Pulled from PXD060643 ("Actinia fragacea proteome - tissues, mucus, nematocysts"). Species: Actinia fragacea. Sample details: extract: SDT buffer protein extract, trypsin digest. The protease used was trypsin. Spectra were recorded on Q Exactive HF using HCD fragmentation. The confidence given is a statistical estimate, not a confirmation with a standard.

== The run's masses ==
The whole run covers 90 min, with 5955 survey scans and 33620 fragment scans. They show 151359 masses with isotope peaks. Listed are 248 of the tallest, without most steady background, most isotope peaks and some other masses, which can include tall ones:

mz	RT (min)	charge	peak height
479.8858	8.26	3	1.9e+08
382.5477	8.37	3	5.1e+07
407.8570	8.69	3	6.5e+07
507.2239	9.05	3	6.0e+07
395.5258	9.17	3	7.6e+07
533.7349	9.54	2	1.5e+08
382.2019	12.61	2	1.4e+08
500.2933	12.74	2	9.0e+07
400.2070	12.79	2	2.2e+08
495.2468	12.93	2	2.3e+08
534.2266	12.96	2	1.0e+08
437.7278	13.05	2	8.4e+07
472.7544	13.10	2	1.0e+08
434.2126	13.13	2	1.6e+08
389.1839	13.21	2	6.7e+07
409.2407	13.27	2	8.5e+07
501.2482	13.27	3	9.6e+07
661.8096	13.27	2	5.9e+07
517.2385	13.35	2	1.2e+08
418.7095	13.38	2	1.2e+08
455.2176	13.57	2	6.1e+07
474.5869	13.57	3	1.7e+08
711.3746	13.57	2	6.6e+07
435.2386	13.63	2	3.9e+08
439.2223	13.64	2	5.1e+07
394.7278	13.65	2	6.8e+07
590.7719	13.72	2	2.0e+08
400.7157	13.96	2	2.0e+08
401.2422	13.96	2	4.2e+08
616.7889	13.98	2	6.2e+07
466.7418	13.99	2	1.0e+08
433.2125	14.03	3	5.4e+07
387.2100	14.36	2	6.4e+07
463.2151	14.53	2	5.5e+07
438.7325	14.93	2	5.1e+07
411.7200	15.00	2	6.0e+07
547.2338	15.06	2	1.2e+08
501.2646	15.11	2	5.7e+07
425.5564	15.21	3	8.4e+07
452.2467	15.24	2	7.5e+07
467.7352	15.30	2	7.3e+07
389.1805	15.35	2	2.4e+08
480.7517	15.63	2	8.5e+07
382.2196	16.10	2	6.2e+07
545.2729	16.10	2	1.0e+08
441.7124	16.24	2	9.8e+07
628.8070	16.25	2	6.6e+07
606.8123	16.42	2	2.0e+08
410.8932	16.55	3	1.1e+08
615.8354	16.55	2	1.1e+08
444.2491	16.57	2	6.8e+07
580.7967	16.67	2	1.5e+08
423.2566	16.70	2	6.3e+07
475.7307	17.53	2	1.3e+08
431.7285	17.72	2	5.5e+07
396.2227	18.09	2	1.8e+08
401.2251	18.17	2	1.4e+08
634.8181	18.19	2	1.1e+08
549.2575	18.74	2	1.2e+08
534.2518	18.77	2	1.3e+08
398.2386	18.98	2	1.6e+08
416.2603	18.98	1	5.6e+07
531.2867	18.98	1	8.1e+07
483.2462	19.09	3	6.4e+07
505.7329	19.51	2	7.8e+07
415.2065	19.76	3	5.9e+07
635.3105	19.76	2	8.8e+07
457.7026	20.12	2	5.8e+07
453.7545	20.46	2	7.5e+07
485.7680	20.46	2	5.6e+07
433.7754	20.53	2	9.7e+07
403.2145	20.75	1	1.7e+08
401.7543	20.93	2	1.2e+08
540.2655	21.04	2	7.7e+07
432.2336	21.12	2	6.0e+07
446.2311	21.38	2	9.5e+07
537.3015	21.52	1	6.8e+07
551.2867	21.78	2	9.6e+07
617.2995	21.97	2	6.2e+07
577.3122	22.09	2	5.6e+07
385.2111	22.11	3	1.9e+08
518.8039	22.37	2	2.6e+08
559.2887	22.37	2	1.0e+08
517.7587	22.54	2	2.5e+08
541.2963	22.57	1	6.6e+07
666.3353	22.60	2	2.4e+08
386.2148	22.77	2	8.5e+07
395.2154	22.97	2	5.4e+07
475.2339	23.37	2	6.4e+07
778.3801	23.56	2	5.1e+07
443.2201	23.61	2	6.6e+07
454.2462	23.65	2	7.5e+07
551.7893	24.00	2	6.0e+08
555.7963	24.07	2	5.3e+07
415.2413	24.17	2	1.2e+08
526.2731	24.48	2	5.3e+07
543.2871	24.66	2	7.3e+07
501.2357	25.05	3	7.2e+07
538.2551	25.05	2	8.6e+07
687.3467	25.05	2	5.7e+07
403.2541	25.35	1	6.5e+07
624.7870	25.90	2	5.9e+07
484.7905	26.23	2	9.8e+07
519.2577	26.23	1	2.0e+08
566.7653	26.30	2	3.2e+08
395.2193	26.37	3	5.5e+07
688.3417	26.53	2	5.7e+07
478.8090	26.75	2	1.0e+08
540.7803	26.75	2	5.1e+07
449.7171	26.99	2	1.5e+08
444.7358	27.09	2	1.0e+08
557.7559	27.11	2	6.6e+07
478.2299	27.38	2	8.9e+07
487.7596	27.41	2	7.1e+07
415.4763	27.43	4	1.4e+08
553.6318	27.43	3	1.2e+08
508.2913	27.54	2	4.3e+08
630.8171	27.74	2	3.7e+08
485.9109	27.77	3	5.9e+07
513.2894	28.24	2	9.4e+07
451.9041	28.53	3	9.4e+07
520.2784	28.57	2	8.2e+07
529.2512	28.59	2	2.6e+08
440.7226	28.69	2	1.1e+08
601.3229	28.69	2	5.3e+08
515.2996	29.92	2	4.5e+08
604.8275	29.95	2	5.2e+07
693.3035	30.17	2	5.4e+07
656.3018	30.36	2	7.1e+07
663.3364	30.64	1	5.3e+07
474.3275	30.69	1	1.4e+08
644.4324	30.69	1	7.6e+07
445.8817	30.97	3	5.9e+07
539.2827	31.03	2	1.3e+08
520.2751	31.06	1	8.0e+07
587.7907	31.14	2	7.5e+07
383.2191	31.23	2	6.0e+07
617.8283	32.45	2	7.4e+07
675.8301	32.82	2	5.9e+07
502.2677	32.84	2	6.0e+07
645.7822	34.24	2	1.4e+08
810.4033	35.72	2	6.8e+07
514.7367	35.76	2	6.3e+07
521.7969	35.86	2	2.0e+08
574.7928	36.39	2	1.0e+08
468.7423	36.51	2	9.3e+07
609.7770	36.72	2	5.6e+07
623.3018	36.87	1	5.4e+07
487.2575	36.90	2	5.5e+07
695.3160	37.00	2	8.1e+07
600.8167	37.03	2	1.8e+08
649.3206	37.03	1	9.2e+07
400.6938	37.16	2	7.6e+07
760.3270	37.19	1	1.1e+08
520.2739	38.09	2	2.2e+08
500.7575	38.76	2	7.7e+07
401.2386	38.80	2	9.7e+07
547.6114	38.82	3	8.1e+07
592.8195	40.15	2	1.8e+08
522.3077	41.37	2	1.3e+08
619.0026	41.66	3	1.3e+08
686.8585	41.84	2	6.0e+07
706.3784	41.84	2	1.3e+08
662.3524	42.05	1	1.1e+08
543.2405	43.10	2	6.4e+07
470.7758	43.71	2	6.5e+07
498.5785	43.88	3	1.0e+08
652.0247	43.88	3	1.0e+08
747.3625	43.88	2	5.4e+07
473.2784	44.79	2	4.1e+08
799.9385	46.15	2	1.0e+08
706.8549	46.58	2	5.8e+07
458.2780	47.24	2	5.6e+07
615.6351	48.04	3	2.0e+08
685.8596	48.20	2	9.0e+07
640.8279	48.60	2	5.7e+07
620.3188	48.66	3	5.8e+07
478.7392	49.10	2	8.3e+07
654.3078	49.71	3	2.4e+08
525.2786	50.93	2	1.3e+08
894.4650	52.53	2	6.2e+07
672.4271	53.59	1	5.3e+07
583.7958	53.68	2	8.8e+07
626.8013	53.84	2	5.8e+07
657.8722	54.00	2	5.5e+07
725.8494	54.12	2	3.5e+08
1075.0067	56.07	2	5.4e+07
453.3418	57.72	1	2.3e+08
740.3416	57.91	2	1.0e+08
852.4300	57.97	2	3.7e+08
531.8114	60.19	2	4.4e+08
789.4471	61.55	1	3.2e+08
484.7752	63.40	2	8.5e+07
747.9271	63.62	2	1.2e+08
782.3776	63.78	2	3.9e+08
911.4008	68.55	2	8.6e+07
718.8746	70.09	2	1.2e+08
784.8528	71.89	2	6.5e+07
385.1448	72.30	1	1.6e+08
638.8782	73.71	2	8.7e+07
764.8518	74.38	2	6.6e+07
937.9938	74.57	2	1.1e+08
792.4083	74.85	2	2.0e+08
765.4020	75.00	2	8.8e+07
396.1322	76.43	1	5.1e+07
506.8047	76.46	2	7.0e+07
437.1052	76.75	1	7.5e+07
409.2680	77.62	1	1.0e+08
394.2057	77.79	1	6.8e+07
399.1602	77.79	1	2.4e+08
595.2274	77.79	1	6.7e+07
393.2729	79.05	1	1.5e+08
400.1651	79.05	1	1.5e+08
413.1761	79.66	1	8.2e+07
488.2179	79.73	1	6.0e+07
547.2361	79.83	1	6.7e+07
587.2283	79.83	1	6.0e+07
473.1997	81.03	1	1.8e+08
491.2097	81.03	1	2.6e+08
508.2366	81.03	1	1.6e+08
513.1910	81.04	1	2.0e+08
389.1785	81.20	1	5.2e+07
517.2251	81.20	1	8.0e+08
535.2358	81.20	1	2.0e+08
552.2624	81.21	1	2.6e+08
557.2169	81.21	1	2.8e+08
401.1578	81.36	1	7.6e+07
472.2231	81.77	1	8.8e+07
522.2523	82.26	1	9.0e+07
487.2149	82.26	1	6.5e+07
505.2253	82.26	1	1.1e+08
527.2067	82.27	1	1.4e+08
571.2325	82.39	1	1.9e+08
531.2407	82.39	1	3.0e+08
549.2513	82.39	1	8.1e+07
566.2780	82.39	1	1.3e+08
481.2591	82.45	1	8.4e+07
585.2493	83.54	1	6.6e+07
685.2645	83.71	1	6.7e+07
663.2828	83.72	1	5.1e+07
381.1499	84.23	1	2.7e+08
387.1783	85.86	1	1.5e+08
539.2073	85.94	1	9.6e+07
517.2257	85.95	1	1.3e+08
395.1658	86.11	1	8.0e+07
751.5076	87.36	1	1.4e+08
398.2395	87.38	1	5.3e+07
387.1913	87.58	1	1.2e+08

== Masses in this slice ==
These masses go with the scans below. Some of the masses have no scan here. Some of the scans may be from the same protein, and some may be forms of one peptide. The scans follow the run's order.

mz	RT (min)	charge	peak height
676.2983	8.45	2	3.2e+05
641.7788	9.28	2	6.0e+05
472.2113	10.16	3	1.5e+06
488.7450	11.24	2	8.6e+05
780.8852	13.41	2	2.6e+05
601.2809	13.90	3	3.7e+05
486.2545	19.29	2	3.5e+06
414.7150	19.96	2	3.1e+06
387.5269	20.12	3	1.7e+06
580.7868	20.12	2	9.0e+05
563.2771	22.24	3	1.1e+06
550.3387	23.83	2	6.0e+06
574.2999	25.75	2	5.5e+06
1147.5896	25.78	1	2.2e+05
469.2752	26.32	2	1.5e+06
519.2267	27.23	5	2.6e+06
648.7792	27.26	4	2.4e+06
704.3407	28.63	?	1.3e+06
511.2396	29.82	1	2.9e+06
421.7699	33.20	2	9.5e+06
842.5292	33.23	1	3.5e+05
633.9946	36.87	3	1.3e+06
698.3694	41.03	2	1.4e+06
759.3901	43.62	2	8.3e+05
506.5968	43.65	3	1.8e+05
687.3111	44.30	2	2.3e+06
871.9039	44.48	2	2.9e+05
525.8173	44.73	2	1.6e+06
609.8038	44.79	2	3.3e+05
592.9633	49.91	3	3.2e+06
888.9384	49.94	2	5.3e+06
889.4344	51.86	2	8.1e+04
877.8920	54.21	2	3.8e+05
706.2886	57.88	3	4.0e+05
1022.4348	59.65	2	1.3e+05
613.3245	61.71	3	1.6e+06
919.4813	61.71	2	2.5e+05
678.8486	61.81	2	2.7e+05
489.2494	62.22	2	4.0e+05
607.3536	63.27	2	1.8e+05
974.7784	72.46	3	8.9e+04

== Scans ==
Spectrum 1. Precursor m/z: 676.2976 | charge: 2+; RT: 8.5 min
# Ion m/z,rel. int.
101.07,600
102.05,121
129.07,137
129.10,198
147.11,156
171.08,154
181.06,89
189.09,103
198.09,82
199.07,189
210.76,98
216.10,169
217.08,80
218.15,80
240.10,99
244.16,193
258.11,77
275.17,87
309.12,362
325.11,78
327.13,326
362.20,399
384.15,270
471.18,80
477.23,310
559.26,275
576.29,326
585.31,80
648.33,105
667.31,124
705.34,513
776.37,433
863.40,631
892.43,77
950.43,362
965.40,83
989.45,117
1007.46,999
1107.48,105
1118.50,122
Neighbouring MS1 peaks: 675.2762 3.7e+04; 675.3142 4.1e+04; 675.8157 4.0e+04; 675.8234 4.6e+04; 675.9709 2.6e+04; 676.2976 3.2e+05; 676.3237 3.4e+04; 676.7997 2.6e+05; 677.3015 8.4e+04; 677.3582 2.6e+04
Call: ESQGSSAEVDSGAK (prob. 99%)
Source protein: Protein polybromo-1-like (LOC116298179, A0A6P8IAX4, Actinia tenebrosa)
Matched peaks:
101.07  imm(Q)
102.05  a1
129.07  int. GA
129.10  y1-H2O
147.11  y1
189.09  a2
198.09  int. SQ-H2O
199.07  b2-H2O
216.10  int. SQ
217.08  b2
218.15  y2
275.17  y3
327.13  b3-H2O
362.20  y4
384.15  b4-H2O
471.18  b5-H2O
477.23  y5
559.26  y12-H2O++
576.29  y6
705.34  y7
776.37  y8
863.40  y9
950.43  y10
989.45  y11-H2O
1007.46  y11
1118.50  y12-NH3

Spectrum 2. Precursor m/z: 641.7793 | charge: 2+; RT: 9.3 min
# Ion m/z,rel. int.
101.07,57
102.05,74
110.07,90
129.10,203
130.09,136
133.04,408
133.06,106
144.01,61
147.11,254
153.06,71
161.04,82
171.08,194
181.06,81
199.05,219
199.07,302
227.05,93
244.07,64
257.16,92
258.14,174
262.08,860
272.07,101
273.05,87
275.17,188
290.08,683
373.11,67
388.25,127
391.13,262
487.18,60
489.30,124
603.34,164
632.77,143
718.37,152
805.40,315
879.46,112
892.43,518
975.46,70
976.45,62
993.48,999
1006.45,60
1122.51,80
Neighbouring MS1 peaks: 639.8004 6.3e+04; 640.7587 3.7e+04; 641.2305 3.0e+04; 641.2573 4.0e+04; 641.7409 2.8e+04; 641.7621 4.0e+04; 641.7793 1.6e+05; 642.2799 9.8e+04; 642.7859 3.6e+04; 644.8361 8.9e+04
Call: C(+57.02)ETSSDNTLQK (prob. 99%)
Source protein: Cuticle collagen 1-like (LOC116299669, A0A6P8IDG1, Actinia tenebrosa)
Matched peaks:
101.07  imm(Q)
102.05  imm(E)
129.10  y1-H2O
130.09  y1-NH3
133.04  a1
147.11  y1
257.16  y2-H2O
258.14  y2-NH3
262.08  a2
272.07  b2-H2O
275.17  y2
290.08  b2
373.11  b3-H2O
388.25  y3
391.13  b3
489.30  y4
603.34  y5
632.77  precursor-H2O++
718.37  y6
805.40  y7
892.43  y8
975.46  y9-H2O
976.45  y9-NH3
993.48  y9
1122.51  y10

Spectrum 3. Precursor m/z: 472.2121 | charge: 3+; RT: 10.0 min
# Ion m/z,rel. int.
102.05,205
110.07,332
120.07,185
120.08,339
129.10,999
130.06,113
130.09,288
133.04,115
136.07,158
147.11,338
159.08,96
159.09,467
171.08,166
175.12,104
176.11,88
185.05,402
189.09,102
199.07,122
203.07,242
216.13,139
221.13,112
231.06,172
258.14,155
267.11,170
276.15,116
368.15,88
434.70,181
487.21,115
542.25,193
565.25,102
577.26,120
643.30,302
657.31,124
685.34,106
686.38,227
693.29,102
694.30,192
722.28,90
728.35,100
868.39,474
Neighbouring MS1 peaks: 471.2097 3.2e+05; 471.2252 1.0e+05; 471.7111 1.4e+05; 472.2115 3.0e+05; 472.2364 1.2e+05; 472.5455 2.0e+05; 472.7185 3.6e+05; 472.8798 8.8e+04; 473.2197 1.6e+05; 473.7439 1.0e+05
Call: DDTSKPGHDWEK (prob. 99%)
Source protein: Clathrin light chain (LOC116291956, A0A6P8HQW3, Actinia tenebrosa)
Matched peaks:
102.05  imm(E)
110.07  imm(H)
129.10  y1-H2O
130.09  y1-NH3
147.11  y1
159.09  imm(W)
203.07  a2
231.06  b2
258.14  y2-H2O
276.15  y2
434.70  y7++
577.26  y4
722.28  int. PGHDWE
868.39  y7

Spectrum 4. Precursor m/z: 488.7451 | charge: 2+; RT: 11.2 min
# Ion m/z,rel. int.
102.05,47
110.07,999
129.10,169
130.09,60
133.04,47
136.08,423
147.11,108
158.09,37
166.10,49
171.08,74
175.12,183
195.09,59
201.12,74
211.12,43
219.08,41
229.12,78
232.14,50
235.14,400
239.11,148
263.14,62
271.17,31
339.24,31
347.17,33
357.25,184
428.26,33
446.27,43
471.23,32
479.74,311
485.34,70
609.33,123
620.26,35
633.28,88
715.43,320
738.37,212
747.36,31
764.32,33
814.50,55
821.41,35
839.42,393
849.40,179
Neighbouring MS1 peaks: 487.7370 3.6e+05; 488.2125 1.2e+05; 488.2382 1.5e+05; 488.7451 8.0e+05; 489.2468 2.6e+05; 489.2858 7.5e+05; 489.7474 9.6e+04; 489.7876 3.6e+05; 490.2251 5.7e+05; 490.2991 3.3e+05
Call: HTEYSALR (prob. 99%)
Source protein: 4-hydroxyphenylpyruvate dioxygenase (LOC116288807, A0A6P8H8F0, Actinia tenebrosa)
Matched peaks:
102.05  imm(E)
110.07  imm(H)
136.08  imm(Y)
158.09  y1-NH3
175.12  y1
211.12  a2
239.11  b2
271.17  y2-NH3
428.26  y4-H2O
446.27  y4
479.74  precursor-H2O++
609.33  y5
738.37  y6
821.41  y7-H2O
839.42  y7

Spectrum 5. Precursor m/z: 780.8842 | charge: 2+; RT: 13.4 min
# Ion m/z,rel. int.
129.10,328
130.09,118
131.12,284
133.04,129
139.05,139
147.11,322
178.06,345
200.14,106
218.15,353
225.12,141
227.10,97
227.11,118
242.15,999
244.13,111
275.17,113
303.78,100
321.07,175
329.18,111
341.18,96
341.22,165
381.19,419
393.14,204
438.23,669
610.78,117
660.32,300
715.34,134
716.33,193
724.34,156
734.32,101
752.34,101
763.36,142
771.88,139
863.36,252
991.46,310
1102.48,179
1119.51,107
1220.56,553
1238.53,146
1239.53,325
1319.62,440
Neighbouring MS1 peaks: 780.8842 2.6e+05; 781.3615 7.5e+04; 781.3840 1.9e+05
Call: LQVTQKEEEEEAK (prob. 99%)
Source protein: Radixin-like (LOC116303168, A0A6P8IQI0, Actinia tenebrosa)
Matched peaks:
129.10  y1-H2O
130.09  y1-NH3
147.11  y1
200.14  y2-H2O
218.15  y2
225.12  b2-NH3
242.15  b2
329.18  y3-H2O
341.22  b3
610.78  y10++
660.32  y11++
715.34  y12-H2O++
724.34  y12++
734.32  y6
771.88  precursor-H2O++
863.36  y7
991.46  y8
1102.48  y9-NH3
1119.51  y9
1220.56  y10
1319.62  y11

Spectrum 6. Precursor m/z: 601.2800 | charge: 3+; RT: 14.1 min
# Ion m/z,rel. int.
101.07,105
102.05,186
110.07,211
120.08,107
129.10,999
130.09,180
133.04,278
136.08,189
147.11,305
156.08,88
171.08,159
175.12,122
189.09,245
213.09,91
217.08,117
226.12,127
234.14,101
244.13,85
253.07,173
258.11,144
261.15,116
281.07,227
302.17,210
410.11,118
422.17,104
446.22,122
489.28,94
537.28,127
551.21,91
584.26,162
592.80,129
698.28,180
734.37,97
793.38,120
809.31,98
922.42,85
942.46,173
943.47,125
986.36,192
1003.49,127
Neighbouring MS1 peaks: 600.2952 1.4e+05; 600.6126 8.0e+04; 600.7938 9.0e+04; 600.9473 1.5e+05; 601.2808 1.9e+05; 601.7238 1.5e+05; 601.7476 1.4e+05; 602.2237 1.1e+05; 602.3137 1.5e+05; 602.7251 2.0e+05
Call: KPDENPEQESSASAVGR as its M+1 isotope (prob. 70%); something else (prob. 30%)
Source protein: Protein polybromo-1-like (LOC116298179, A0A6P8IAX4, Actinia tenebrosa), if the peptide is right
Matched peaks:
101.07  imm(Q)
102.05  imm(E)
175.12  y1
489.28  y5
584.26  b5
734.37  y8

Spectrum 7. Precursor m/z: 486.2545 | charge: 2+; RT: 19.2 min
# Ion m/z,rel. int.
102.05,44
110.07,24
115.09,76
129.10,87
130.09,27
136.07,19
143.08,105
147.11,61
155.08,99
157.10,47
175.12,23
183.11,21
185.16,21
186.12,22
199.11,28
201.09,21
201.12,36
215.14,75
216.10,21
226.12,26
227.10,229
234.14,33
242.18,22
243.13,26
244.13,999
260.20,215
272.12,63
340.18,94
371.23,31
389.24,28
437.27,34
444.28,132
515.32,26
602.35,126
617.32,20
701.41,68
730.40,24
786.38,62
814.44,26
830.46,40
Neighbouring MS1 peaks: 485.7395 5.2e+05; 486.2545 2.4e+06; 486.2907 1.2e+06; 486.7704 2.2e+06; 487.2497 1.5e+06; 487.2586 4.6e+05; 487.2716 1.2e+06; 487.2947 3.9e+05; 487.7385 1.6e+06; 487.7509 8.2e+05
Call: TPVTSSSPVP (prob. 40%); something else (prob. 60%)
Source protein: Uncharacterized protein LOC116294805 (LOC116294805, A0A6P8HS82, Actinia tenebrosa), if the peptide is right
Matched peaks:
199.11  b2
215.14  y2

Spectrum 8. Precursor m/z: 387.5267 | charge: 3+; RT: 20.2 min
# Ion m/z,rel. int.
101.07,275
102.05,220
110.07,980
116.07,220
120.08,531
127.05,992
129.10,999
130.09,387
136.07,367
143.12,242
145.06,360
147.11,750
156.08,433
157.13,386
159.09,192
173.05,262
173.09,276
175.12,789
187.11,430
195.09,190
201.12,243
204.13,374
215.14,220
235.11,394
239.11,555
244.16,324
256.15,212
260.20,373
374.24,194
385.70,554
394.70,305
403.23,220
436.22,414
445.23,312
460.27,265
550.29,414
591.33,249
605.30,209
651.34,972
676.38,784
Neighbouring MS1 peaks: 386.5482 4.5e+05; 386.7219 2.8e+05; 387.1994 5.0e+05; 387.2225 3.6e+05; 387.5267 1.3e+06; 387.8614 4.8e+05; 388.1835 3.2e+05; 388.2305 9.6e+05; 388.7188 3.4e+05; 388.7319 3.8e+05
Call: GDVTHTFVER (prob. 99%)
Source protein: 4-hydroxyphenylpyruvate dioxygenase (LOC116288807, A0A6P8H8F0, Actinia tenebrosa)
Matched peaks:
102.05  imm(E)
110.07  imm(H)
120.08  imm(F)
145.06  a2
173.05  b2
175.12  y1
385.70  y6-H2O++
394.70  y6++
403.23  y3
436.22  y7-H2O++
445.23  y7++
550.29  y4
651.34  y5

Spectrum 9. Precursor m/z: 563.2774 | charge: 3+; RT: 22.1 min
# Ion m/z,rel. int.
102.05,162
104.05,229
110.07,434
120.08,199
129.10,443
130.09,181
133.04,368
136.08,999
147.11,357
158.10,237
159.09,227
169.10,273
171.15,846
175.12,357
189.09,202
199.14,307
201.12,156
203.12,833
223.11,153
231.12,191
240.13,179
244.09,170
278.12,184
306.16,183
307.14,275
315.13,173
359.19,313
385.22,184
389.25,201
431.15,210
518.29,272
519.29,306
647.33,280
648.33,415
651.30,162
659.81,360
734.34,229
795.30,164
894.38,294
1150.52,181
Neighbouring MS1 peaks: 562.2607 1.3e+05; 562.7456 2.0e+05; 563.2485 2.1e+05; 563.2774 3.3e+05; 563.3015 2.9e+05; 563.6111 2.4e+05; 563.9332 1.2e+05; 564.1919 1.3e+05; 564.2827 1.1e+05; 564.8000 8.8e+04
Call: VVGNPANTNC(+57.02)YITHK (prob. 85%); something else (prob. 15%)
Source protein: Malate dehydrogenase (LOC116288374, A0A6P8HEL0, Actinia tenebrosa)
Matched peaks:
110.07  imm(H)
129.10  y1-H2O
130.09  y1-NH3
133.04  imm(C(cam))
136.08  imm(Y)
147.11  y1
171.15  a2
199.14  b2
385.22  y3
651.30  y11-NH3++
659.81  y11++
1150.52  y9

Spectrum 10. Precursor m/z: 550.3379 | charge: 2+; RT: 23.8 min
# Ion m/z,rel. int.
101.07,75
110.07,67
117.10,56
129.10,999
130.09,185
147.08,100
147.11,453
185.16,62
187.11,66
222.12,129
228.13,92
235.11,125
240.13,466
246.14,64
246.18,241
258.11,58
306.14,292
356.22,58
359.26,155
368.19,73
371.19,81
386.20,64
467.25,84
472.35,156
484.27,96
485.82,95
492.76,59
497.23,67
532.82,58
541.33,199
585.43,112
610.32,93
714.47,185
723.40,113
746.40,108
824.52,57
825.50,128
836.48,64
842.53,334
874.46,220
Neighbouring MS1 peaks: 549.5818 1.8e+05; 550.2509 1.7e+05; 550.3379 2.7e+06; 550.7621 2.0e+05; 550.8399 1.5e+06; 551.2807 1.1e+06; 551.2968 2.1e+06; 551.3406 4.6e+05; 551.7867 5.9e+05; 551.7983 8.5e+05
Call: EKQEILLVK (prob. 99%)
Source protein: Radixin-like (LOC116303168, A0A6P8IQI0, Actinia tenebrosa)
Matched peaks:
101.07  imm(Q)
129.10  y1-H2O
130.09  y1-NH3
147.11  y1
240.13  b2-H2O
246.18  y2
258.11  int. QE
356.22  int. EIL
359.26  y3
368.19  b3-H2O
371.19  int. QEI
386.20  b3
472.35  y4
484.27  int. QEIL
485.82  y8++
497.23  b4-H2O
541.33  precursor-H2O++
585.43  y5
610.32  b5-H2O
714.47  y6
723.40  b6-H2O
824.52  y7-H2O
825.50  y7-NH3
836.48  b7-H2O
842.53  y7

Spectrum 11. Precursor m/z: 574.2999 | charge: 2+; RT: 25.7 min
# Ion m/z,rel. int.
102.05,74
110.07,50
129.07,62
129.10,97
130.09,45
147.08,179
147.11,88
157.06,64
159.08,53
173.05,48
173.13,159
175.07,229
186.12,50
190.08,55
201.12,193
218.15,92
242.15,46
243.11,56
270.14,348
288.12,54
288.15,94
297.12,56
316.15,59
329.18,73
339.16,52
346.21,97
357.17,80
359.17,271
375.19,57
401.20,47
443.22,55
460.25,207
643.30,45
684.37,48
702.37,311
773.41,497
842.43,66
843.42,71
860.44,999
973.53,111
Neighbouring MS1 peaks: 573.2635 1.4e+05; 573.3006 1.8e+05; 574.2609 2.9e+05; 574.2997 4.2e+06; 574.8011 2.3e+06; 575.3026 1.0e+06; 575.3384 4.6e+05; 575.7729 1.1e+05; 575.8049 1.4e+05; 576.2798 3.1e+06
Call: SSLSAELNQAK (prob. 99%)
Source protein: Radixin-like (LOC116303168, A0A6P8IQI0, Actinia tenebrosa)
Matched peaks:
102.05  imm(E)
129.10  y1-H2O
130.09  y1-NH3
147.08  a2
147.11  y1
157.06  b2-H2O
159.08  int. SA
175.07  b2
201.12  y2-NH3
218.15  y2
243.11  int. NQ
270.14  b3-H2O
288.12  int. SAE
288.15  b3
329.18  y3-NH3
346.21  y3
357.17  b4-H2O
375.19  b4
401.20  int. LSAE
443.22  y4-NH3
460.25  y4
684.37  y6-H2O
702.37  y6
773.41  y7
842.43  y8-H2O
843.42  y8-NH3
860.44  y8
973.53  y9

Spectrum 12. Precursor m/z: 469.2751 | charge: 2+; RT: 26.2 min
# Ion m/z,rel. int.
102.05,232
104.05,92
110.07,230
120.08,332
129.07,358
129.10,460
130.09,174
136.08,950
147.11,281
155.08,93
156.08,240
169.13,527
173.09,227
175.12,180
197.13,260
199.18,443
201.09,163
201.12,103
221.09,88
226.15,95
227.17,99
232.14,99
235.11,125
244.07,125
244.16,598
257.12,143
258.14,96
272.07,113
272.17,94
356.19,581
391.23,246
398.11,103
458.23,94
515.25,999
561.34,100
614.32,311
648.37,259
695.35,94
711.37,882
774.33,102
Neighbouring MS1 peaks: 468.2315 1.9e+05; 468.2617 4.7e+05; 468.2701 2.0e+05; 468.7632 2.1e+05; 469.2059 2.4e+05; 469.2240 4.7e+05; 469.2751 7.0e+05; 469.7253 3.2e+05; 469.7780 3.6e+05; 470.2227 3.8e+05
Call: IIPVGPEGR (prob. 99%)
Source protein: Protein-L-isoaspartate O-methyltransferase (LOC116293416, A0A6P8HNT2, Actinia tenebrosa)
Matched peaks:
102.05  imm(E)
175.12  y1
199.18  a2
227.17  b2
232.14  y2
356.19  y7++
458.23  y4
515.25  y5
614.32  y6
711.37  y7

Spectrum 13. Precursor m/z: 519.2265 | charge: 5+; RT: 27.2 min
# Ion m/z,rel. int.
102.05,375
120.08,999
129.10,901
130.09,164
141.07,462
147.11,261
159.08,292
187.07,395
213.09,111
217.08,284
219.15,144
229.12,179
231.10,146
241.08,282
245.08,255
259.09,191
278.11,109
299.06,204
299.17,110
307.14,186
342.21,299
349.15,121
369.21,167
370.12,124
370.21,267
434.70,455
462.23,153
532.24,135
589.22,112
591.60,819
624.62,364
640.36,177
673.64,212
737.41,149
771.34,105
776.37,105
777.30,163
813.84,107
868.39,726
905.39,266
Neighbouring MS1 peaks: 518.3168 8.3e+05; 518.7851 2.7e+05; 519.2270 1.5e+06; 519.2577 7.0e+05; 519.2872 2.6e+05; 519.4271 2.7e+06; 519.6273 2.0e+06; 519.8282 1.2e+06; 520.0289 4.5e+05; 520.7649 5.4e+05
Against scan 3, the neutral mass is about 1177.48 Da heavier. Shared peaks include that scan's y1, y7 and y7++.
Call: ADEEEFVSDRDDTSKPGHDWEK (prob. 90%)
Source protein: Clathrin light chain (LOC116291956, A0A6P8HQW3, Actinia tenebrosa)
Matched peaks:
102.05  imm(E)
120.08  imm(F)
129.10  y1-H2O
130.09  y1-NH3
147.11  y1
159.08  a2
187.07  b2
217.08  int. DT
231.10  int. EE-CO
241.08  int. EE-H2O
245.08  int. DE
259.09  int. EE
349.15  y5-NH3++
370.21  int. SKPG
434.70  y7++
462.23  y3
591.60  y15+++
624.62  y16+++
673.64  y17+++
771.34  y6
868.39  y7

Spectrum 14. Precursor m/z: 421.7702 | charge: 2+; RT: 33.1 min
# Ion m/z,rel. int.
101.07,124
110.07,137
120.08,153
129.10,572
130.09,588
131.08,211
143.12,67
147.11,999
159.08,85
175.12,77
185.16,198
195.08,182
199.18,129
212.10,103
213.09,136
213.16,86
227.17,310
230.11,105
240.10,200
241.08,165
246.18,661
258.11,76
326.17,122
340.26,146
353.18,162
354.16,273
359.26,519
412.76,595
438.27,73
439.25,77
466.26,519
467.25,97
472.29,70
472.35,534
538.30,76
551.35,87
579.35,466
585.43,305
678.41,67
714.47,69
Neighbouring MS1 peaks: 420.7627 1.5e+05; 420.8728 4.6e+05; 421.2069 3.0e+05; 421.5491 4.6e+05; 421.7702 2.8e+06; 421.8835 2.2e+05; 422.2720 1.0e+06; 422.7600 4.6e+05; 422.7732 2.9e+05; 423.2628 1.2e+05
Relative to scan 10, the neutral mass is about 257.14 Da lighter. Recurring here: that scan's y1, y2, y3, y4, y5 and y6.
Call: QEILLVK (prob. 99%)
Source protein: Radixin-like (LOC116303168, A0A6P8IQI0, Actinia tenebrosa)
Matched peaks:
101.07  a1
129.10  y1-H2O
130.09  y1-NH3
147.11  y1
185.16  int. LV-CO
199.18  int. IL-CO
213.16  int. LV
227.17  int. IL
230.11  a2
240.10  b2-H2O
241.08  b2-NH3
246.18  y2
258.11  b2
340.26  int. ILL
353.18  b3-H2O
354.16  b3-NH3
359.26  y3
412.76  precursor-H2O++
466.26  b4-H2O
467.25  b4-NH3
472.35  y4
579.35  b5-H2O
585.43  y5
678.41  b6-H2O
714.47  y6

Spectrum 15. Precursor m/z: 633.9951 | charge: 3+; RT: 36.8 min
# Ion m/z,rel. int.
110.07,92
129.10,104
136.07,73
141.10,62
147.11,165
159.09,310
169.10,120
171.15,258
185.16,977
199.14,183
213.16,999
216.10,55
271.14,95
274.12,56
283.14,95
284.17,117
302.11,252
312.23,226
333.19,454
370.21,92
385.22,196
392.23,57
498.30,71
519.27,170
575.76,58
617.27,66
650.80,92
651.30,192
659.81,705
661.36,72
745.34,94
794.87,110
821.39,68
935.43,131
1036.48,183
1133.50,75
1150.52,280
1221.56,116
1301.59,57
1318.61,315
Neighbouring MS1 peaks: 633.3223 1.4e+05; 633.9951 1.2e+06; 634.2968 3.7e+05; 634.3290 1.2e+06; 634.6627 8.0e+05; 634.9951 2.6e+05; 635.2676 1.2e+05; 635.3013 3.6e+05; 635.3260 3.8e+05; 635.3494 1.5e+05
Compared with scan 9, the neutral mass is about 212.15 Da heavier. The peaks in common include scan 9's y1, y3, y9 and y11++.
Call: VLVVGNPANTNC(+57.02)YITHK (prob. 99%)
Source protein: Malate dehydrogenase (LOC116288374, A0A6P8HEL0, Actinia tenebrosa)
Matched peaks:
110.07  imm(H)
129.10  y1-H2O
136.07  imm(Y)
141.10  int. PA-CO
147.11  y1
169.10  int. PA
171.15  int. VV-CO
185.16  a2
199.14  int. VV
213.16  b2
216.10  int. NT
271.14  int. VGN
283.14  int. NPA
284.17  y2
312.23  b3
370.21  int. VVGN
385.22  y3
498.30  y4
575.76  y9++
650.80  y11-H2O++
651.30  y11-NH3++
659.81  y11++
661.36  y5
745.34  y13++
794.87  y14++
821.39  y6
935.43  y7
1036.48  y8
1133.50  y9-NH3
1150.52  y9
1221.56  y10
1301.59  y11-NH3
1318.61  y11

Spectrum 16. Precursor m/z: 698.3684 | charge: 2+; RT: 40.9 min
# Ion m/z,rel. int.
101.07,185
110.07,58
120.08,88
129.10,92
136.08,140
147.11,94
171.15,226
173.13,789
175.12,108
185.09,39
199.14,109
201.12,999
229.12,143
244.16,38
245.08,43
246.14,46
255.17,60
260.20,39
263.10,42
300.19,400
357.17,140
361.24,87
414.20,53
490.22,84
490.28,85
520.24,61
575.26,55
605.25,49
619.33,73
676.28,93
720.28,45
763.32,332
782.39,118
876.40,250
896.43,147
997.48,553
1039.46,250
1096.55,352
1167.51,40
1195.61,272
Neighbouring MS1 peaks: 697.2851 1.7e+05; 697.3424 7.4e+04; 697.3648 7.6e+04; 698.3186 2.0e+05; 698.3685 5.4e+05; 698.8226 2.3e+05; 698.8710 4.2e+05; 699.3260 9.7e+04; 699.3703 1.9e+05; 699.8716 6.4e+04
Call: SIVVTNYEETIK (prob. 99%)
Source protein: 4-hydroxyphenylpyruvate dioxygenase (LOC116288807, A0A6P8H8F0, Actinia tenebrosa)
Matched peaks:
129.10  y1-H2O
136.08  imm(Y)
147.11  y1
171.15  int. VV-CO
173.13  a2
199.14  int. VV
201.12  b2
260.20  y2
300.19  b3
361.24  y3
490.28  y4
619.33  y5
782.39  y6
896.43  y7
997.48  y8
1096.55  y9
1195.61  y10

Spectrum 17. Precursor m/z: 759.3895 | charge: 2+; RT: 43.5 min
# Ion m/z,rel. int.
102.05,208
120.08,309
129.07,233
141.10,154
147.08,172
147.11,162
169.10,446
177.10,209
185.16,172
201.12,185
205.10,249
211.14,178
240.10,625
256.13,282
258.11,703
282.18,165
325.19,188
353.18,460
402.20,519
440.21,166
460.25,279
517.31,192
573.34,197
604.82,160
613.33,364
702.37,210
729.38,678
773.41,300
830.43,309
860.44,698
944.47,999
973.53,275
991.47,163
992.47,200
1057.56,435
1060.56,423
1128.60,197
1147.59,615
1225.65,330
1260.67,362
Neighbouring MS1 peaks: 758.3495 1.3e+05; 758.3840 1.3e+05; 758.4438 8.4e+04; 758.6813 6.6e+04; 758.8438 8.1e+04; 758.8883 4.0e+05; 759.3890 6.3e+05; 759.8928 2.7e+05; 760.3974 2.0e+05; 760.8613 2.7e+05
Against scan 11, this peptide measures about 370.18 Da heavier. Recurring here: that scan's y1, y4, y6, y7, y8 and y9.
Call: EQLSSLSAELNQAK (prob. 99%)
Source protein: Radixin-like (LOC116303168, A0A6P8IQI0, Actinia tenebrosa)
Matched peaks:
102.05  a1
147.11  y1
201.12  y2-NH3
240.10  b2-H2O
258.11  b2
353.18  b3-H2O
440.21  b4-H2O
460.25  y4
573.34  y5
702.37  y6
773.41  y7
860.44  y8
973.53  y9
1060.56  y10
1147.59  y11
1260.67  y12

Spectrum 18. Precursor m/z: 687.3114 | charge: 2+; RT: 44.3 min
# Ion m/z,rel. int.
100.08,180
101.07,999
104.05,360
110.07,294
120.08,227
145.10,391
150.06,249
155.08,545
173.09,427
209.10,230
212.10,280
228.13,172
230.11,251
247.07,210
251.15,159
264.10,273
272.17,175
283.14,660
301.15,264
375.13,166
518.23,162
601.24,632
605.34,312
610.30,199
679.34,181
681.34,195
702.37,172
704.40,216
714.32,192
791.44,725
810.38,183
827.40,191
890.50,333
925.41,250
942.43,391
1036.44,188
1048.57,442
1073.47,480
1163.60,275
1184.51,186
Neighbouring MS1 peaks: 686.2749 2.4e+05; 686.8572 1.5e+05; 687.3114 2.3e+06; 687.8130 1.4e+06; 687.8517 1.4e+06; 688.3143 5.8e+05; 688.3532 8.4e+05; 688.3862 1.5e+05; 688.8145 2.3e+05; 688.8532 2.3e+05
Call: ATQMDIIHAENM (prob. 99%)
Source protein: Radixin-like (LOC116303168, A0A6P8IQI0, Actinia tenebrosa)
Matched peaks:
101.07  imm(Q)
104.05  imm(M)
110.07  imm(H)
145.10  a2
150.06  y1
155.08  b2-H2O
173.09  b2
209.10  int. HA
212.10  int. TQ-H2O
230.11  int. TQ
247.07  y2-NH3
251.15  int. IH
264.10  y2
283.14  b3-H2O
301.15  b3
375.13  y3-H2O
601.24  y5
714.32  y6
810.38  y7-NH3
827.40  y7
925.41  y8-NH3
942.43  y8
1073.47  y9
1184.51  y10-NH3

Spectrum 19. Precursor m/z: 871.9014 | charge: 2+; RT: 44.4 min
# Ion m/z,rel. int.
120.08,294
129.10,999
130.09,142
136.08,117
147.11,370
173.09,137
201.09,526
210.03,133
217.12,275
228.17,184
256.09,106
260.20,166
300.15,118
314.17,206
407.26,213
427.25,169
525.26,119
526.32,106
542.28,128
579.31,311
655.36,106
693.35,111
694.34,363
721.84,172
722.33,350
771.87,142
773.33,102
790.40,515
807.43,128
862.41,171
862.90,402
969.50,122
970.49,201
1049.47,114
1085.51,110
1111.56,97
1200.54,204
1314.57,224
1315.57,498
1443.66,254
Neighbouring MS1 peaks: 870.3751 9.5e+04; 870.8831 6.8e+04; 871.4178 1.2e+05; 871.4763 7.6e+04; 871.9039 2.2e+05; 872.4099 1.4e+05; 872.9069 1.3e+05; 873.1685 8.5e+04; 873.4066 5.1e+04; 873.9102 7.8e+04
Call: EAVKDDDYLN(+0.98)GDFIK (prob. 90%)
Source protein: Malate dehydrogenase (LOC116288374, A0A6P8HEL0, Actinia tenebrosa)
Matched peaks:
120.08  imm(F)
129.10  y1-H2O
130.09  y1-NH3
136.08  imm(Y)
147.11  y1
173.09  a2
201.09  b2
228.17  int. VK
260.20  y2
300.15  b3
407.26  y3
525.26  b5-H2O
579.31  y5
694.34  y6
722.33  y12++
771.87  y13++
773.33  b7
790.40  y7-NH3
807.43  y7
862.90  precursor-H2O++
970.49  y8
1049.47  b9
1085.51  y9
1200.54  y10
1315.57  y11
1443.66  y12

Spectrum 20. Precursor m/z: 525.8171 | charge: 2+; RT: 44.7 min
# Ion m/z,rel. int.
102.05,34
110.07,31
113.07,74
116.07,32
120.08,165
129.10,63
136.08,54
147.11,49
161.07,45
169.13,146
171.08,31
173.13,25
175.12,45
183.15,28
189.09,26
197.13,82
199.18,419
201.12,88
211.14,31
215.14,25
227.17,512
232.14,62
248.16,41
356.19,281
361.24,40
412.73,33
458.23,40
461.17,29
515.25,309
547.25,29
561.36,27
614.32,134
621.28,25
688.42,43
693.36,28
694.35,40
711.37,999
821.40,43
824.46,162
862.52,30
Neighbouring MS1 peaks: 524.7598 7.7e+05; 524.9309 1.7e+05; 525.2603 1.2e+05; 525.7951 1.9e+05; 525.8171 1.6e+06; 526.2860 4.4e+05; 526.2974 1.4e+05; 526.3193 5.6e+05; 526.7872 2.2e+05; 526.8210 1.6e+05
Relative to scan 12, the neutral mass is about 113.08 Da heavier. Recurring here: that scan's b2, y1, y2, y4, y5, y6, y7 and y7++.
Call: LIIPVGPEGR (prob. 99%)
Source protein: Protein-L-isoaspartate O-methyltransferase (LOC116293416, A0A6P8HNT2, Actinia tenebrosa)
Matched peaks:
102.05  imm(E)
169.13  int. PV-CO
175.12  y1
183.15  int. IP-CO
197.13  int. PV
199.18  a2
211.14  int. IP
227.17  b2
232.14  y2
356.19  y7++
412.73  y8++
458.23  y4
515.25  y5
614.32  y6
693.36  y7-H2O
694.35  y7-NH3
711.37  y7
824.46  y8

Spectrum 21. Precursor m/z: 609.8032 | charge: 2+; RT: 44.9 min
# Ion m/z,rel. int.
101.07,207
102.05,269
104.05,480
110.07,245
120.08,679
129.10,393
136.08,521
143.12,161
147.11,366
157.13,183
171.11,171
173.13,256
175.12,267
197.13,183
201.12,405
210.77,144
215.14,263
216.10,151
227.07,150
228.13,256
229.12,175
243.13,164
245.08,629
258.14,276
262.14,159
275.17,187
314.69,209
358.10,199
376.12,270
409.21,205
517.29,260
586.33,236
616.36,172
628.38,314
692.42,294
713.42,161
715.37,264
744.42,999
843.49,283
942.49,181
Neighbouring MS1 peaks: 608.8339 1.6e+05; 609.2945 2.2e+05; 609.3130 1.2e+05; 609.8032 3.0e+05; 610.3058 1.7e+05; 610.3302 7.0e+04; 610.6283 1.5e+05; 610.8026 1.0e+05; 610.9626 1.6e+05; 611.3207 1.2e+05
Call: EDMVGAVLEQK (prob. 99%)
Source protein: Protein polybromo-1-like (LOC116298179, A0A6P8IAX4, Actinia tenebrosa)
Matched peaks:
101.07  imm(Q)
102.05  a1
104.05  imm(M)
129.10  y1-H2O
147.11  y1
227.07  b2-H2O
228.13  int. VGA
245.08  b2
258.14  y2-NH3
275.17  y2
358.10  b3-H2O
376.12  b3
517.29  y4
616.36  y5
744.42  y7
843.49  y8

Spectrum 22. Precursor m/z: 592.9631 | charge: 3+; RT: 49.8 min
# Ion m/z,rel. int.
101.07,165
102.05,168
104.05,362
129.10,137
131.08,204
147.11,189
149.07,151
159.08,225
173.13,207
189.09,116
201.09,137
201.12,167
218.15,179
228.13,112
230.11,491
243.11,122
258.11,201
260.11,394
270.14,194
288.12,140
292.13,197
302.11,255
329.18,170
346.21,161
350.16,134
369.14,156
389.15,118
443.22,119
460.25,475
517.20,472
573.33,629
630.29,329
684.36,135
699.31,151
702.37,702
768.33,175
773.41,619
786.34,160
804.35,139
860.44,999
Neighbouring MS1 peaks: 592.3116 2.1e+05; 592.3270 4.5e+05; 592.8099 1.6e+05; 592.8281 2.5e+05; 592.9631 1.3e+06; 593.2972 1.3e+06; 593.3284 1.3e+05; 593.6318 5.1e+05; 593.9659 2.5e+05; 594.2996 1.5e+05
Against scan 17, the neutral mass is about 259.10 Da heavier. Recurring here: that scan's y1, y4, y5, y6, y7 and y8. Moved by the same mass: that scan's b2 to 517.20 (b4 here).
Call: MQEQLSSLSAELNQAK (prob. 99%)
Source protein: Radixin-like (LOC116303168, A0A6P8IQI0, Actinia tenebrosa)
Matched peaks:
101.07  imm(Q)
102.05  imm(E)
104.05  imm(M)
129.10  y1-H2O
131.08  int. SA-CO
147.11  y1
159.08  int. SA
201.09  int. AE
201.12  y2-NH3
218.15  y2
228.13  int. LN
230.11  int. QE-CO
243.11  int. NQ
258.11  int. QE
260.11  b2
288.12  int. SAE
329.18  y3-NH3
346.21  y3
389.15  b3
443.22  y4-NH3
460.25  y4
517.20  b4
573.33  y5
630.29  b5
684.36  y6-H2O
699.31  b6-H2O
702.37  y6
773.41  y7
786.34  b7-H2O
804.35  b7
860.44  y8

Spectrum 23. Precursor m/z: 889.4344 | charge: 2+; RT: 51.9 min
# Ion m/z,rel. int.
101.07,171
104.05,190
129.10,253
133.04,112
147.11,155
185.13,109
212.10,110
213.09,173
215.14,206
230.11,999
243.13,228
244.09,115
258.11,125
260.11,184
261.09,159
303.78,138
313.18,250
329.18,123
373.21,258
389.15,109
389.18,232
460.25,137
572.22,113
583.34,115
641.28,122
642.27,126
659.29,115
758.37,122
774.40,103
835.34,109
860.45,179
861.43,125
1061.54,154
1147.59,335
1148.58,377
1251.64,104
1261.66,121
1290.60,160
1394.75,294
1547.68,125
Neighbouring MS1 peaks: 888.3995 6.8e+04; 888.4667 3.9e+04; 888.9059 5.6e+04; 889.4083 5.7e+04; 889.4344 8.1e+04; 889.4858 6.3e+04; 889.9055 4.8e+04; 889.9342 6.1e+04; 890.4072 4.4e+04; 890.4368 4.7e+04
Call: MQEQLSSLSAELN(+0.98)QAK (prob. 45%); MQEQLSSLSAELNQ(+0.98)AK (prob. 10%); something else (prob. 45%)
Source protein: Radixin-like (LOC116303168, A0A6P8IQI0, Actinia tenebrosa), if the peptide is right
Matched peaks (first sequence):
101.07  imm(Q)
104.05  imm(M)
129.10  y1-H2O
147.11  y1
260.11  b2
329.18  y3-NH3
389.15  b3
774.40  y7
861.43  y8
1061.54  y10
1148.58  y11
1261.66  y12

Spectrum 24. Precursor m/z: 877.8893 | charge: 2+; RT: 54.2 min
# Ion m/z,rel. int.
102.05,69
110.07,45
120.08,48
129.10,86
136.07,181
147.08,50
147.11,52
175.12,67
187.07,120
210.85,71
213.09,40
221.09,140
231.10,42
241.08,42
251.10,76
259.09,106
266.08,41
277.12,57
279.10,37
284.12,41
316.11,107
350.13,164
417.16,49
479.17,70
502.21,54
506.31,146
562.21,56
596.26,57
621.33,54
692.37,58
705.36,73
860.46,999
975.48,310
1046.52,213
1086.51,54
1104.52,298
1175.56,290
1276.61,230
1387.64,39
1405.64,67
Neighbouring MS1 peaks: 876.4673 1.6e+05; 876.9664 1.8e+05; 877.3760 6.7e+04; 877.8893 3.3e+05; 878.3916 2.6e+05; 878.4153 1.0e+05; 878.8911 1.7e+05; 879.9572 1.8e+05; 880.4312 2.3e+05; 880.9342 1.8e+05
Call: YGEETAEDPAADFLAR (prob. 99%)
Source protein: Clathrin light chain (LOC116291956, A0A6P8HQW3, Actinia tenebrosa)
Matched peaks:
102.05  imm(E)
120.08  imm(F)
136.07  imm(Y)
175.12  y1
187.07  int. GE
213.09  int. DP
221.09  b2
231.10  int. ET
241.08  int. EE-H2O
259.09  int. EE
284.12  int. DPA
316.11  int. GEE
350.13  b3
417.16  int. GEET
479.17  b4
506.31  y4
562.21  b5-H2O
621.33  y5
692.37  y6
860.46  y8
975.48  y9
1086.51  y10-H2O
1104.52  y10
1175.56  y11
1276.61  y12
1387.64  y13-H2O
1405.64  y13

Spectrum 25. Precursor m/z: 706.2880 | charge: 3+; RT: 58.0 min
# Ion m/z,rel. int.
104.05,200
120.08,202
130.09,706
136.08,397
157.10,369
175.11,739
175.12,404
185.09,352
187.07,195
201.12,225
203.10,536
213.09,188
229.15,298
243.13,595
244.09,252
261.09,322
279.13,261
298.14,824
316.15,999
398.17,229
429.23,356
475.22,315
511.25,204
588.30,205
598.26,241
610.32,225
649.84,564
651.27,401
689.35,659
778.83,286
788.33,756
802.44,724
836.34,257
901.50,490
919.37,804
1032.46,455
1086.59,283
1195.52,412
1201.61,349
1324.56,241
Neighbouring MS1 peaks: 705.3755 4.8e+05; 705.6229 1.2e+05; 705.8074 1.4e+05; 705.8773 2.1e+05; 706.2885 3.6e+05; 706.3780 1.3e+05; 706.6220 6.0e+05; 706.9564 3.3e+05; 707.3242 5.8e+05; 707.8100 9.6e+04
Call: TTDQDTMEYIMHMETDR (prob. 99%)
Source protein: THAP domain-containing protein 4-like (LOC116291169, A0A6P8HNA9, Actinia tenebrosa)
Matched peaks:
104.05  imm(M)
136.08  imm(Y)
175.11  a2
175.12  y1
185.09  b2-H2O
203.10  b2
598.26  y9++
651.27  y5
778.83  y12++
788.33  y6
836.34  y13++
919.37  y7
1032.46  y8
1195.52  y9
1324.56  y10

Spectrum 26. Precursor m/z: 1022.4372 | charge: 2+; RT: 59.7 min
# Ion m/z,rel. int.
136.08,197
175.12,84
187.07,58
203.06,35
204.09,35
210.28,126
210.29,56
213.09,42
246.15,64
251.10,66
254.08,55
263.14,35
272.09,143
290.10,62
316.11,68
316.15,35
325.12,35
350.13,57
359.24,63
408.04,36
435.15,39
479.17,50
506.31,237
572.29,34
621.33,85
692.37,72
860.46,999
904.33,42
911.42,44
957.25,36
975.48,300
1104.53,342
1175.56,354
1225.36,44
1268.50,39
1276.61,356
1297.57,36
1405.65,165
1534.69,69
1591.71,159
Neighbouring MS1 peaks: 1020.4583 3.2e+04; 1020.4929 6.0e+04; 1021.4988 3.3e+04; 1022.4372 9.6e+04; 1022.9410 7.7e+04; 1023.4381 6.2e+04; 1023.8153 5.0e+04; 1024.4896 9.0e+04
Compared with scan 24, this peptide measures about 289.10 Da heavier. Recurring here: that scan's y5, y6, y8, y9, y10, y11, y12 and y13.
Call: DSSYGEETAEDPAADFLAR (prob. 99%)
Source protein: Clathrin light chain (LOC116291956, A0A6P8HQW3, Actinia tenebrosa)
Matched peaks:
136.08  imm(Y)
175.12  y1
187.07  int. GE
203.06  b2
213.09  int. DP
246.15  y2
251.10  int. SY
272.09  b3-H2O
290.10  b3
316.11  int. GEE
350.13  int. YGE
359.24  y3
435.15  b4-H2O
479.17  int. YGEE
506.31  y4
621.33  y5
692.37  y6
860.46  y8
975.48  y9
1104.53  y10
1175.56  y11
1276.61  y12
1405.65  y13
1534.69  y14
1591.71  y15

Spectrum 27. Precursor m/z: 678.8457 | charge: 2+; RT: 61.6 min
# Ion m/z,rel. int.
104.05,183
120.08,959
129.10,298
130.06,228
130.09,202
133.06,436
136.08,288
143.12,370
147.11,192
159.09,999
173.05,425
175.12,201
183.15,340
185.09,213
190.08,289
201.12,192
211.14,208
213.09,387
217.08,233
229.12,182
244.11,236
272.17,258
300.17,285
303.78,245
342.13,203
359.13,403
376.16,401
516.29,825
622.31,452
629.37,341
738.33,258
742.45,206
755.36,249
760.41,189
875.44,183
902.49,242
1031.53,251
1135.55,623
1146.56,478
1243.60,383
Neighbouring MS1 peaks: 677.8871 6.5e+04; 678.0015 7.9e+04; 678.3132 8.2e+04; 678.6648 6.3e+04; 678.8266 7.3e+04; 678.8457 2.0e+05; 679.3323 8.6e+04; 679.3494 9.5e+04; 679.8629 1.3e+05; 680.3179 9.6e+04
Call: IDQVNNAIIWGN (prob. 99%)
Source protein: Malate dehydrogenase (LOC116288374, A0A6P8HEL0, Actinia tenebrosa)
Matched peaks:
133.06  y1
159.09  imm(W)
173.05  y2-NH3
190.08  y2
201.12  a2
229.12  b2
359.13  y3-NH3
376.16  y3
738.33  b7-NH3
755.36  b7
1243.60  y11

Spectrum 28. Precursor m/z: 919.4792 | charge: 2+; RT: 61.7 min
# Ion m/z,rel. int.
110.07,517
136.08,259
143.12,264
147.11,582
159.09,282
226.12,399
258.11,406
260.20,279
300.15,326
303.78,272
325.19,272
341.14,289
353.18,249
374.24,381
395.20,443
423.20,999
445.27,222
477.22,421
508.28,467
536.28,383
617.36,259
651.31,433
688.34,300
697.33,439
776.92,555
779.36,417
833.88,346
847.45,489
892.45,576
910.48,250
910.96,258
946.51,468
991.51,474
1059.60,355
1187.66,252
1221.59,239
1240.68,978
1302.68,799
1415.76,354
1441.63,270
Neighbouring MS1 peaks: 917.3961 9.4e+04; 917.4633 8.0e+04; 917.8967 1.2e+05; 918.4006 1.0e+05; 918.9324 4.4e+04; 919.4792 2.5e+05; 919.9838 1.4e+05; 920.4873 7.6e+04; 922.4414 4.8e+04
Call: GIDHIDQLVTEATANIK (prob. 99%)
Source protein: Protein-L-isoaspartate O-methyltransferase (LOC116293416, A0A6P8HNT2, Actinia tenebrosa)
Matched peaks:
110.07  imm(H)
143.12  a2
147.11  y1
260.20  y2
374.24  y3
395.20  a4
423.20  b4
445.27  y4
508.28  a5
536.28  b5
617.36  y6
651.31  b6
688.34  b13-H2O++
776.92  y14++
779.36  b7
847.45  y8
892.45  b8
910.48  precursor-H2O++
946.51  y9
991.51  b9
1059.60  y10
1187.66  y11
1221.59  b11
1302.68  y12
1415.76  y13

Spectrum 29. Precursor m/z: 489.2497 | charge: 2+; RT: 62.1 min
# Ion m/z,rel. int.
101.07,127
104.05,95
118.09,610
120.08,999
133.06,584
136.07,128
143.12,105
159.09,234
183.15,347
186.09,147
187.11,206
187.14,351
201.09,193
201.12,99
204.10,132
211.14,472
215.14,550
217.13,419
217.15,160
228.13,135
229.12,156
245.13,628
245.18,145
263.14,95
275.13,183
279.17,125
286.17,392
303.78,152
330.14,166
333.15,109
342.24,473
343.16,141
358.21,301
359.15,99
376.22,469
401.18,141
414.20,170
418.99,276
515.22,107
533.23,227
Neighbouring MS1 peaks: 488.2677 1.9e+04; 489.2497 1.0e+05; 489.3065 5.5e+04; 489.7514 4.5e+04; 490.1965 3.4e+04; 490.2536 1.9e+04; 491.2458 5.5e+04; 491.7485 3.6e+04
Call: EAFANIDVV (prob. 99%)
Source protein: Malate dehydrogenase (LOC116288374, A0A6P8HEL0, Actinia tenebrosa)
Matched peaks:
118.09  y1
120.08  imm(F)
201.09  b2
217.15  y2
330.14  b3-H2O
333.15  int. FAN
343.16  int. NID
401.18  b4-H2O
414.20  int. ANID
515.22  b5-H2O
533.23  b5

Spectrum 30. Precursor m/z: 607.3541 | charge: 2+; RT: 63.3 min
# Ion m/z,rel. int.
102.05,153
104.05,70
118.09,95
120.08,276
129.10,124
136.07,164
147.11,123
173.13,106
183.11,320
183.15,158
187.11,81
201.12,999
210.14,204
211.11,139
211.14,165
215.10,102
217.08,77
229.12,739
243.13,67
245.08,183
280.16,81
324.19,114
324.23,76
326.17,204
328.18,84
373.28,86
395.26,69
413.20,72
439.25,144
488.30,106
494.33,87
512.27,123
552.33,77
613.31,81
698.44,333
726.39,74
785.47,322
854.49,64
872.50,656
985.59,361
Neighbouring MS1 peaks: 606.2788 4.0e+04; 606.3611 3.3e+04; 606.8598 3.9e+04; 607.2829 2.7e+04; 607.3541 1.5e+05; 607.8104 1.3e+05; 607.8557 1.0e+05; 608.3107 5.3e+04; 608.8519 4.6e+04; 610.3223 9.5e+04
Call: EVISSPIDLLK (prob. 99%)
Source protein: Protein polybromo-1-like (LOC116298179, A0A6P8IAX4, Actinia tenebrosa)
Matched peaks:
102.05  a1
129.10  y1-H2O
147.11  y1
183.15  int. PI-CO
201.12  a2
211.11  b2-H2O
211.14  int. PI
229.12  b2
324.19  b3-H2O
326.17  int. PID
373.28  y3
413.20  int. SPID
439.25  int. PIDL
488.30  y4
613.31  b6
698.44  y6
726.39  b7
785.47  y7
854.49  y8-H2O
872.50  y8
985.59  y9

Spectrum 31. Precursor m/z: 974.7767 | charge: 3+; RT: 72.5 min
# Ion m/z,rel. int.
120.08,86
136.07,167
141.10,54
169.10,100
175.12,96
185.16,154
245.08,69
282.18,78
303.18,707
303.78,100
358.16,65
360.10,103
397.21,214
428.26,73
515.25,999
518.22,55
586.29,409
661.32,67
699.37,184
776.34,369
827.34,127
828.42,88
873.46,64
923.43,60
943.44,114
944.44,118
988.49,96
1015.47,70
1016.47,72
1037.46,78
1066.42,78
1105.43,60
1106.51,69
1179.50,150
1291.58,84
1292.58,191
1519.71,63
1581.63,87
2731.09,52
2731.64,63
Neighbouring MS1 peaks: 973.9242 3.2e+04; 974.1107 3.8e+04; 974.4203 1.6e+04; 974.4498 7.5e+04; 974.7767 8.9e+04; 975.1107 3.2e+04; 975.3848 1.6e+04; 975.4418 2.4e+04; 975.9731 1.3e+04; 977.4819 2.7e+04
Call: VIPALDTYDPAALDDEDYDELAPDQR as its M+2 isotope (prob. 90%)
Source protein: DNA replication licensing factor MCM2 (LOC116307557, A0A6P8J2B7, Actinia tenebrosa)
Matched peaks:
136.07  imm(Y)
141.10  int. PA-CO
169.10  int. PA
175.12  y1
185.16  a2
245.08  int. DE
282.18  int. IPA
303.18  y2
358.16  int. DEL
360.10  int. DDE
397.21  int. PALD
515.25  y4
586.29  y5
661.32  int. PALDTY
699.37  y6
828.42  y7
873.46  b8
943.44  y8
944.44  y8 isotope
988.49  b9

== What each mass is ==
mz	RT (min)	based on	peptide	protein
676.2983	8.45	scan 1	ESQGSSAEVDSGAK	Protein polybromo-1-like (A0A6P8IAX4)
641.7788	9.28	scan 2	C(+57.02)ETSSDNTLQK	Cuticle collagen 1-like (A0A6P8IDG1)
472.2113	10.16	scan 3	DDTSKPGHDWEK	Clathrin light chain (A0A6P8HQW3)
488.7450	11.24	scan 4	HTEYSALR	4-hydroxyphenylpyruvate dioxygenase (A0A6P8H8F0)
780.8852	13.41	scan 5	LQVTQKEEEEEAK	Radixin-like (A0A6P8IQI0)
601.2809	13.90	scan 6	KPDENPEQESSASAVGR as its M+1 isotope (uncertain)	Protein polybromo-1-like (A0A6P8IAX4), if the peptide is right
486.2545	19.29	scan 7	TPVTSSSPVP (only a guess)	Uncharacterized protein LOC116294805 (A0A6P8HS82), if the peptide is right
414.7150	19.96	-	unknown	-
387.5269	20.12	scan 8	GDVTHTFVER	4-hydroxyphenylpyruvate dioxygenase (A0A6P8H8F0)
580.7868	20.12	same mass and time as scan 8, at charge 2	GDVTHTFVER	4-hydroxyphenylpyruvate dioxygenase (A0A6P8H8F0)
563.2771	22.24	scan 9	VVGNPANTNC(+57.02)YITHK	Malate dehydrogenase (A0A6P8HEL0)
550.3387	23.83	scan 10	EKQEILLVK	Radixin-like (A0A6P8IQI0)
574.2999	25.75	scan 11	SSLSAELNQAK	Radixin-like (A0A6P8IQI0)
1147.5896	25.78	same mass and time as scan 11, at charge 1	SSLSAELNQAK	Radixin-like (A0A6P8IQI0)
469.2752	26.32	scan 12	IIPVGPEGR	Protein-L-isoaspartate O-methyltransferase (A0A6P8HNT2)
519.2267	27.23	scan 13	ADEEEFVSDRDDTSKPGHDWEK	Clathrin light chain (A0A6P8HQW3)
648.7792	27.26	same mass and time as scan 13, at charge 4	ADEEEFVSDRDDTSKPGHDWEK	Clathrin light chain (A0A6P8HQW3)
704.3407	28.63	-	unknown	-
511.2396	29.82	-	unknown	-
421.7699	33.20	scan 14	QEILLVK	Radixin-like (A0A6P8IQI0)
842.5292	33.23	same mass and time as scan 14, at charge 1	QEILLVK	Radixin-like (A0A6P8IQI0)
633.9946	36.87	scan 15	VLVVGNPANTNC(+57.02)YITHK	Malate dehydrogenase (A0A6P8HEL0)
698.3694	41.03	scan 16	SIVVTNYEETIK	4-hydroxyphenylpyruvate dioxygenase (A0A6P8H8F0)
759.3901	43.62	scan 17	EQLSSLSAELNQAK	Radixin-like (A0A6P8IQI0)
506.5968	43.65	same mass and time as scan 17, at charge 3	EQLSSLSAELNQAK	Radixin-like (A0A6P8IQI0)
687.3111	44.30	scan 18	ATQMDIIHAENM	Radixin-like (A0A6P8IQI0)
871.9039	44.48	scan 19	EAVKDDDYLN(+0.98)GDFIK	Malate dehydrogenase (A0A6P8HEL0)
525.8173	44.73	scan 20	LIIPVGPEGR	Protein-L-isoaspartate O-methyltransferase (A0A6P8HNT2)
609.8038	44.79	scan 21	EDMVGAVLEQK	Protein polybromo-1-like (A0A6P8IAX4)
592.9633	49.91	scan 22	MQEQLSSLSAELNQAK	Radixin-like (A0A6P8IQI0)
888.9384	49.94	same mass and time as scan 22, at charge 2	MQEQLSSLSAELNQAK	Radixin-like (A0A6P8IQI0)
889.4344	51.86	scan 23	MQEQLSSLSAELN(+0.98)QAK (only a guess)	Radixin-like (A0A6P8IQI0), if the peptide is right
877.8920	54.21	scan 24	YGEETAEDPAADFLAR	Clathrin light chain (A0A6P8HQW3)
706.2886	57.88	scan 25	TTDQDTMEYIMHMETDR	THAP domain-containing protein 4-like (A0A6P8HNA9)
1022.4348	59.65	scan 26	DSSYGEETAEDPAADFLAR	Clathrin light chain (A0A6P8HQW3)
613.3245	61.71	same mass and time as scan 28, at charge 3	GIDHIDQLVTEATANIK	Protein-L-isoaspartate O-methyltransferase (A0A6P8HNT2)
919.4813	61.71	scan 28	GIDHIDQLVTEATANIK	Protein-L-isoaspartate O-methyltransferase (A0A6P8HNT2)
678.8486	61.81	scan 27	IDQVNNAIIWGN	Malate dehydrogenase (A0A6P8HEL0)
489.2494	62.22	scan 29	EAFANIDVV	Malate dehydrogenase (A0A6P8HEL0)
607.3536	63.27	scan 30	EVISSPIDLLK	Protein polybromo-1-like (A0A6P8IAX4)
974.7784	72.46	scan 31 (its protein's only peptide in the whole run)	VIPALDTYDPAALDDEDYDELAPDQR as its M+2 isotope	DNA replication licensing factor MCM2 (A0A6P8J2B7) (rests on one peptide)

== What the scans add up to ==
- Scans 1, 21 and 30: 3 peptides of Protein polybromo-1-like (LOC116298179, A0A6P8IAX4, Actinia tenebrosa). These scans cover residues 7-20, 92-102 and 231-241 of its 1867 residues. Scan 6 may belong here too.
- Scans 3, 13, 24 and 26: 4 peptides of Clathrin light chain (LOC116291956, A0A6P8HQW3, Actinia tenebrosa). These scans cover residues 8-26 and 144-165 of its 201 residues.
- Scans 4, 8 and 16: 3 peptides of 4-hydroxyphenylpyruvate dioxygenase (LOC116288807, A0A6P8H8F0, Actinia tenebrosa). These scans cover residues 815-824 and 893-912 of its 1055 residues.
- Scans 5, 10, 11, 14, 17, 18 and 22: 7 peptides of Radixin-like (LOC116303168, A0A6P8IQI0, Actinia tenebrosa). These scans cover residues 367-375, 458-470, 500-515 and 520-531 of its 559 residues. Scan 23 may belong here too.
- Scans 9, 15, 19, 27 and 29: 5 peptides of Malate dehydrogenase (LOC116288374, A0A6P8HEL0, Actinia tenebrosa). These scans cover residues 76-84, 126-142, 175-186 and 211-225 of its 333 residues.
- Scans 12, 20 and 28: 3 peptides of Protein-L-isoaspartate O-methyltransferase (LOC116293416, A0A6P8HNT2, Actinia tenebrosa). These scans cover residues 125-141 and 196-205 of its 246 residues.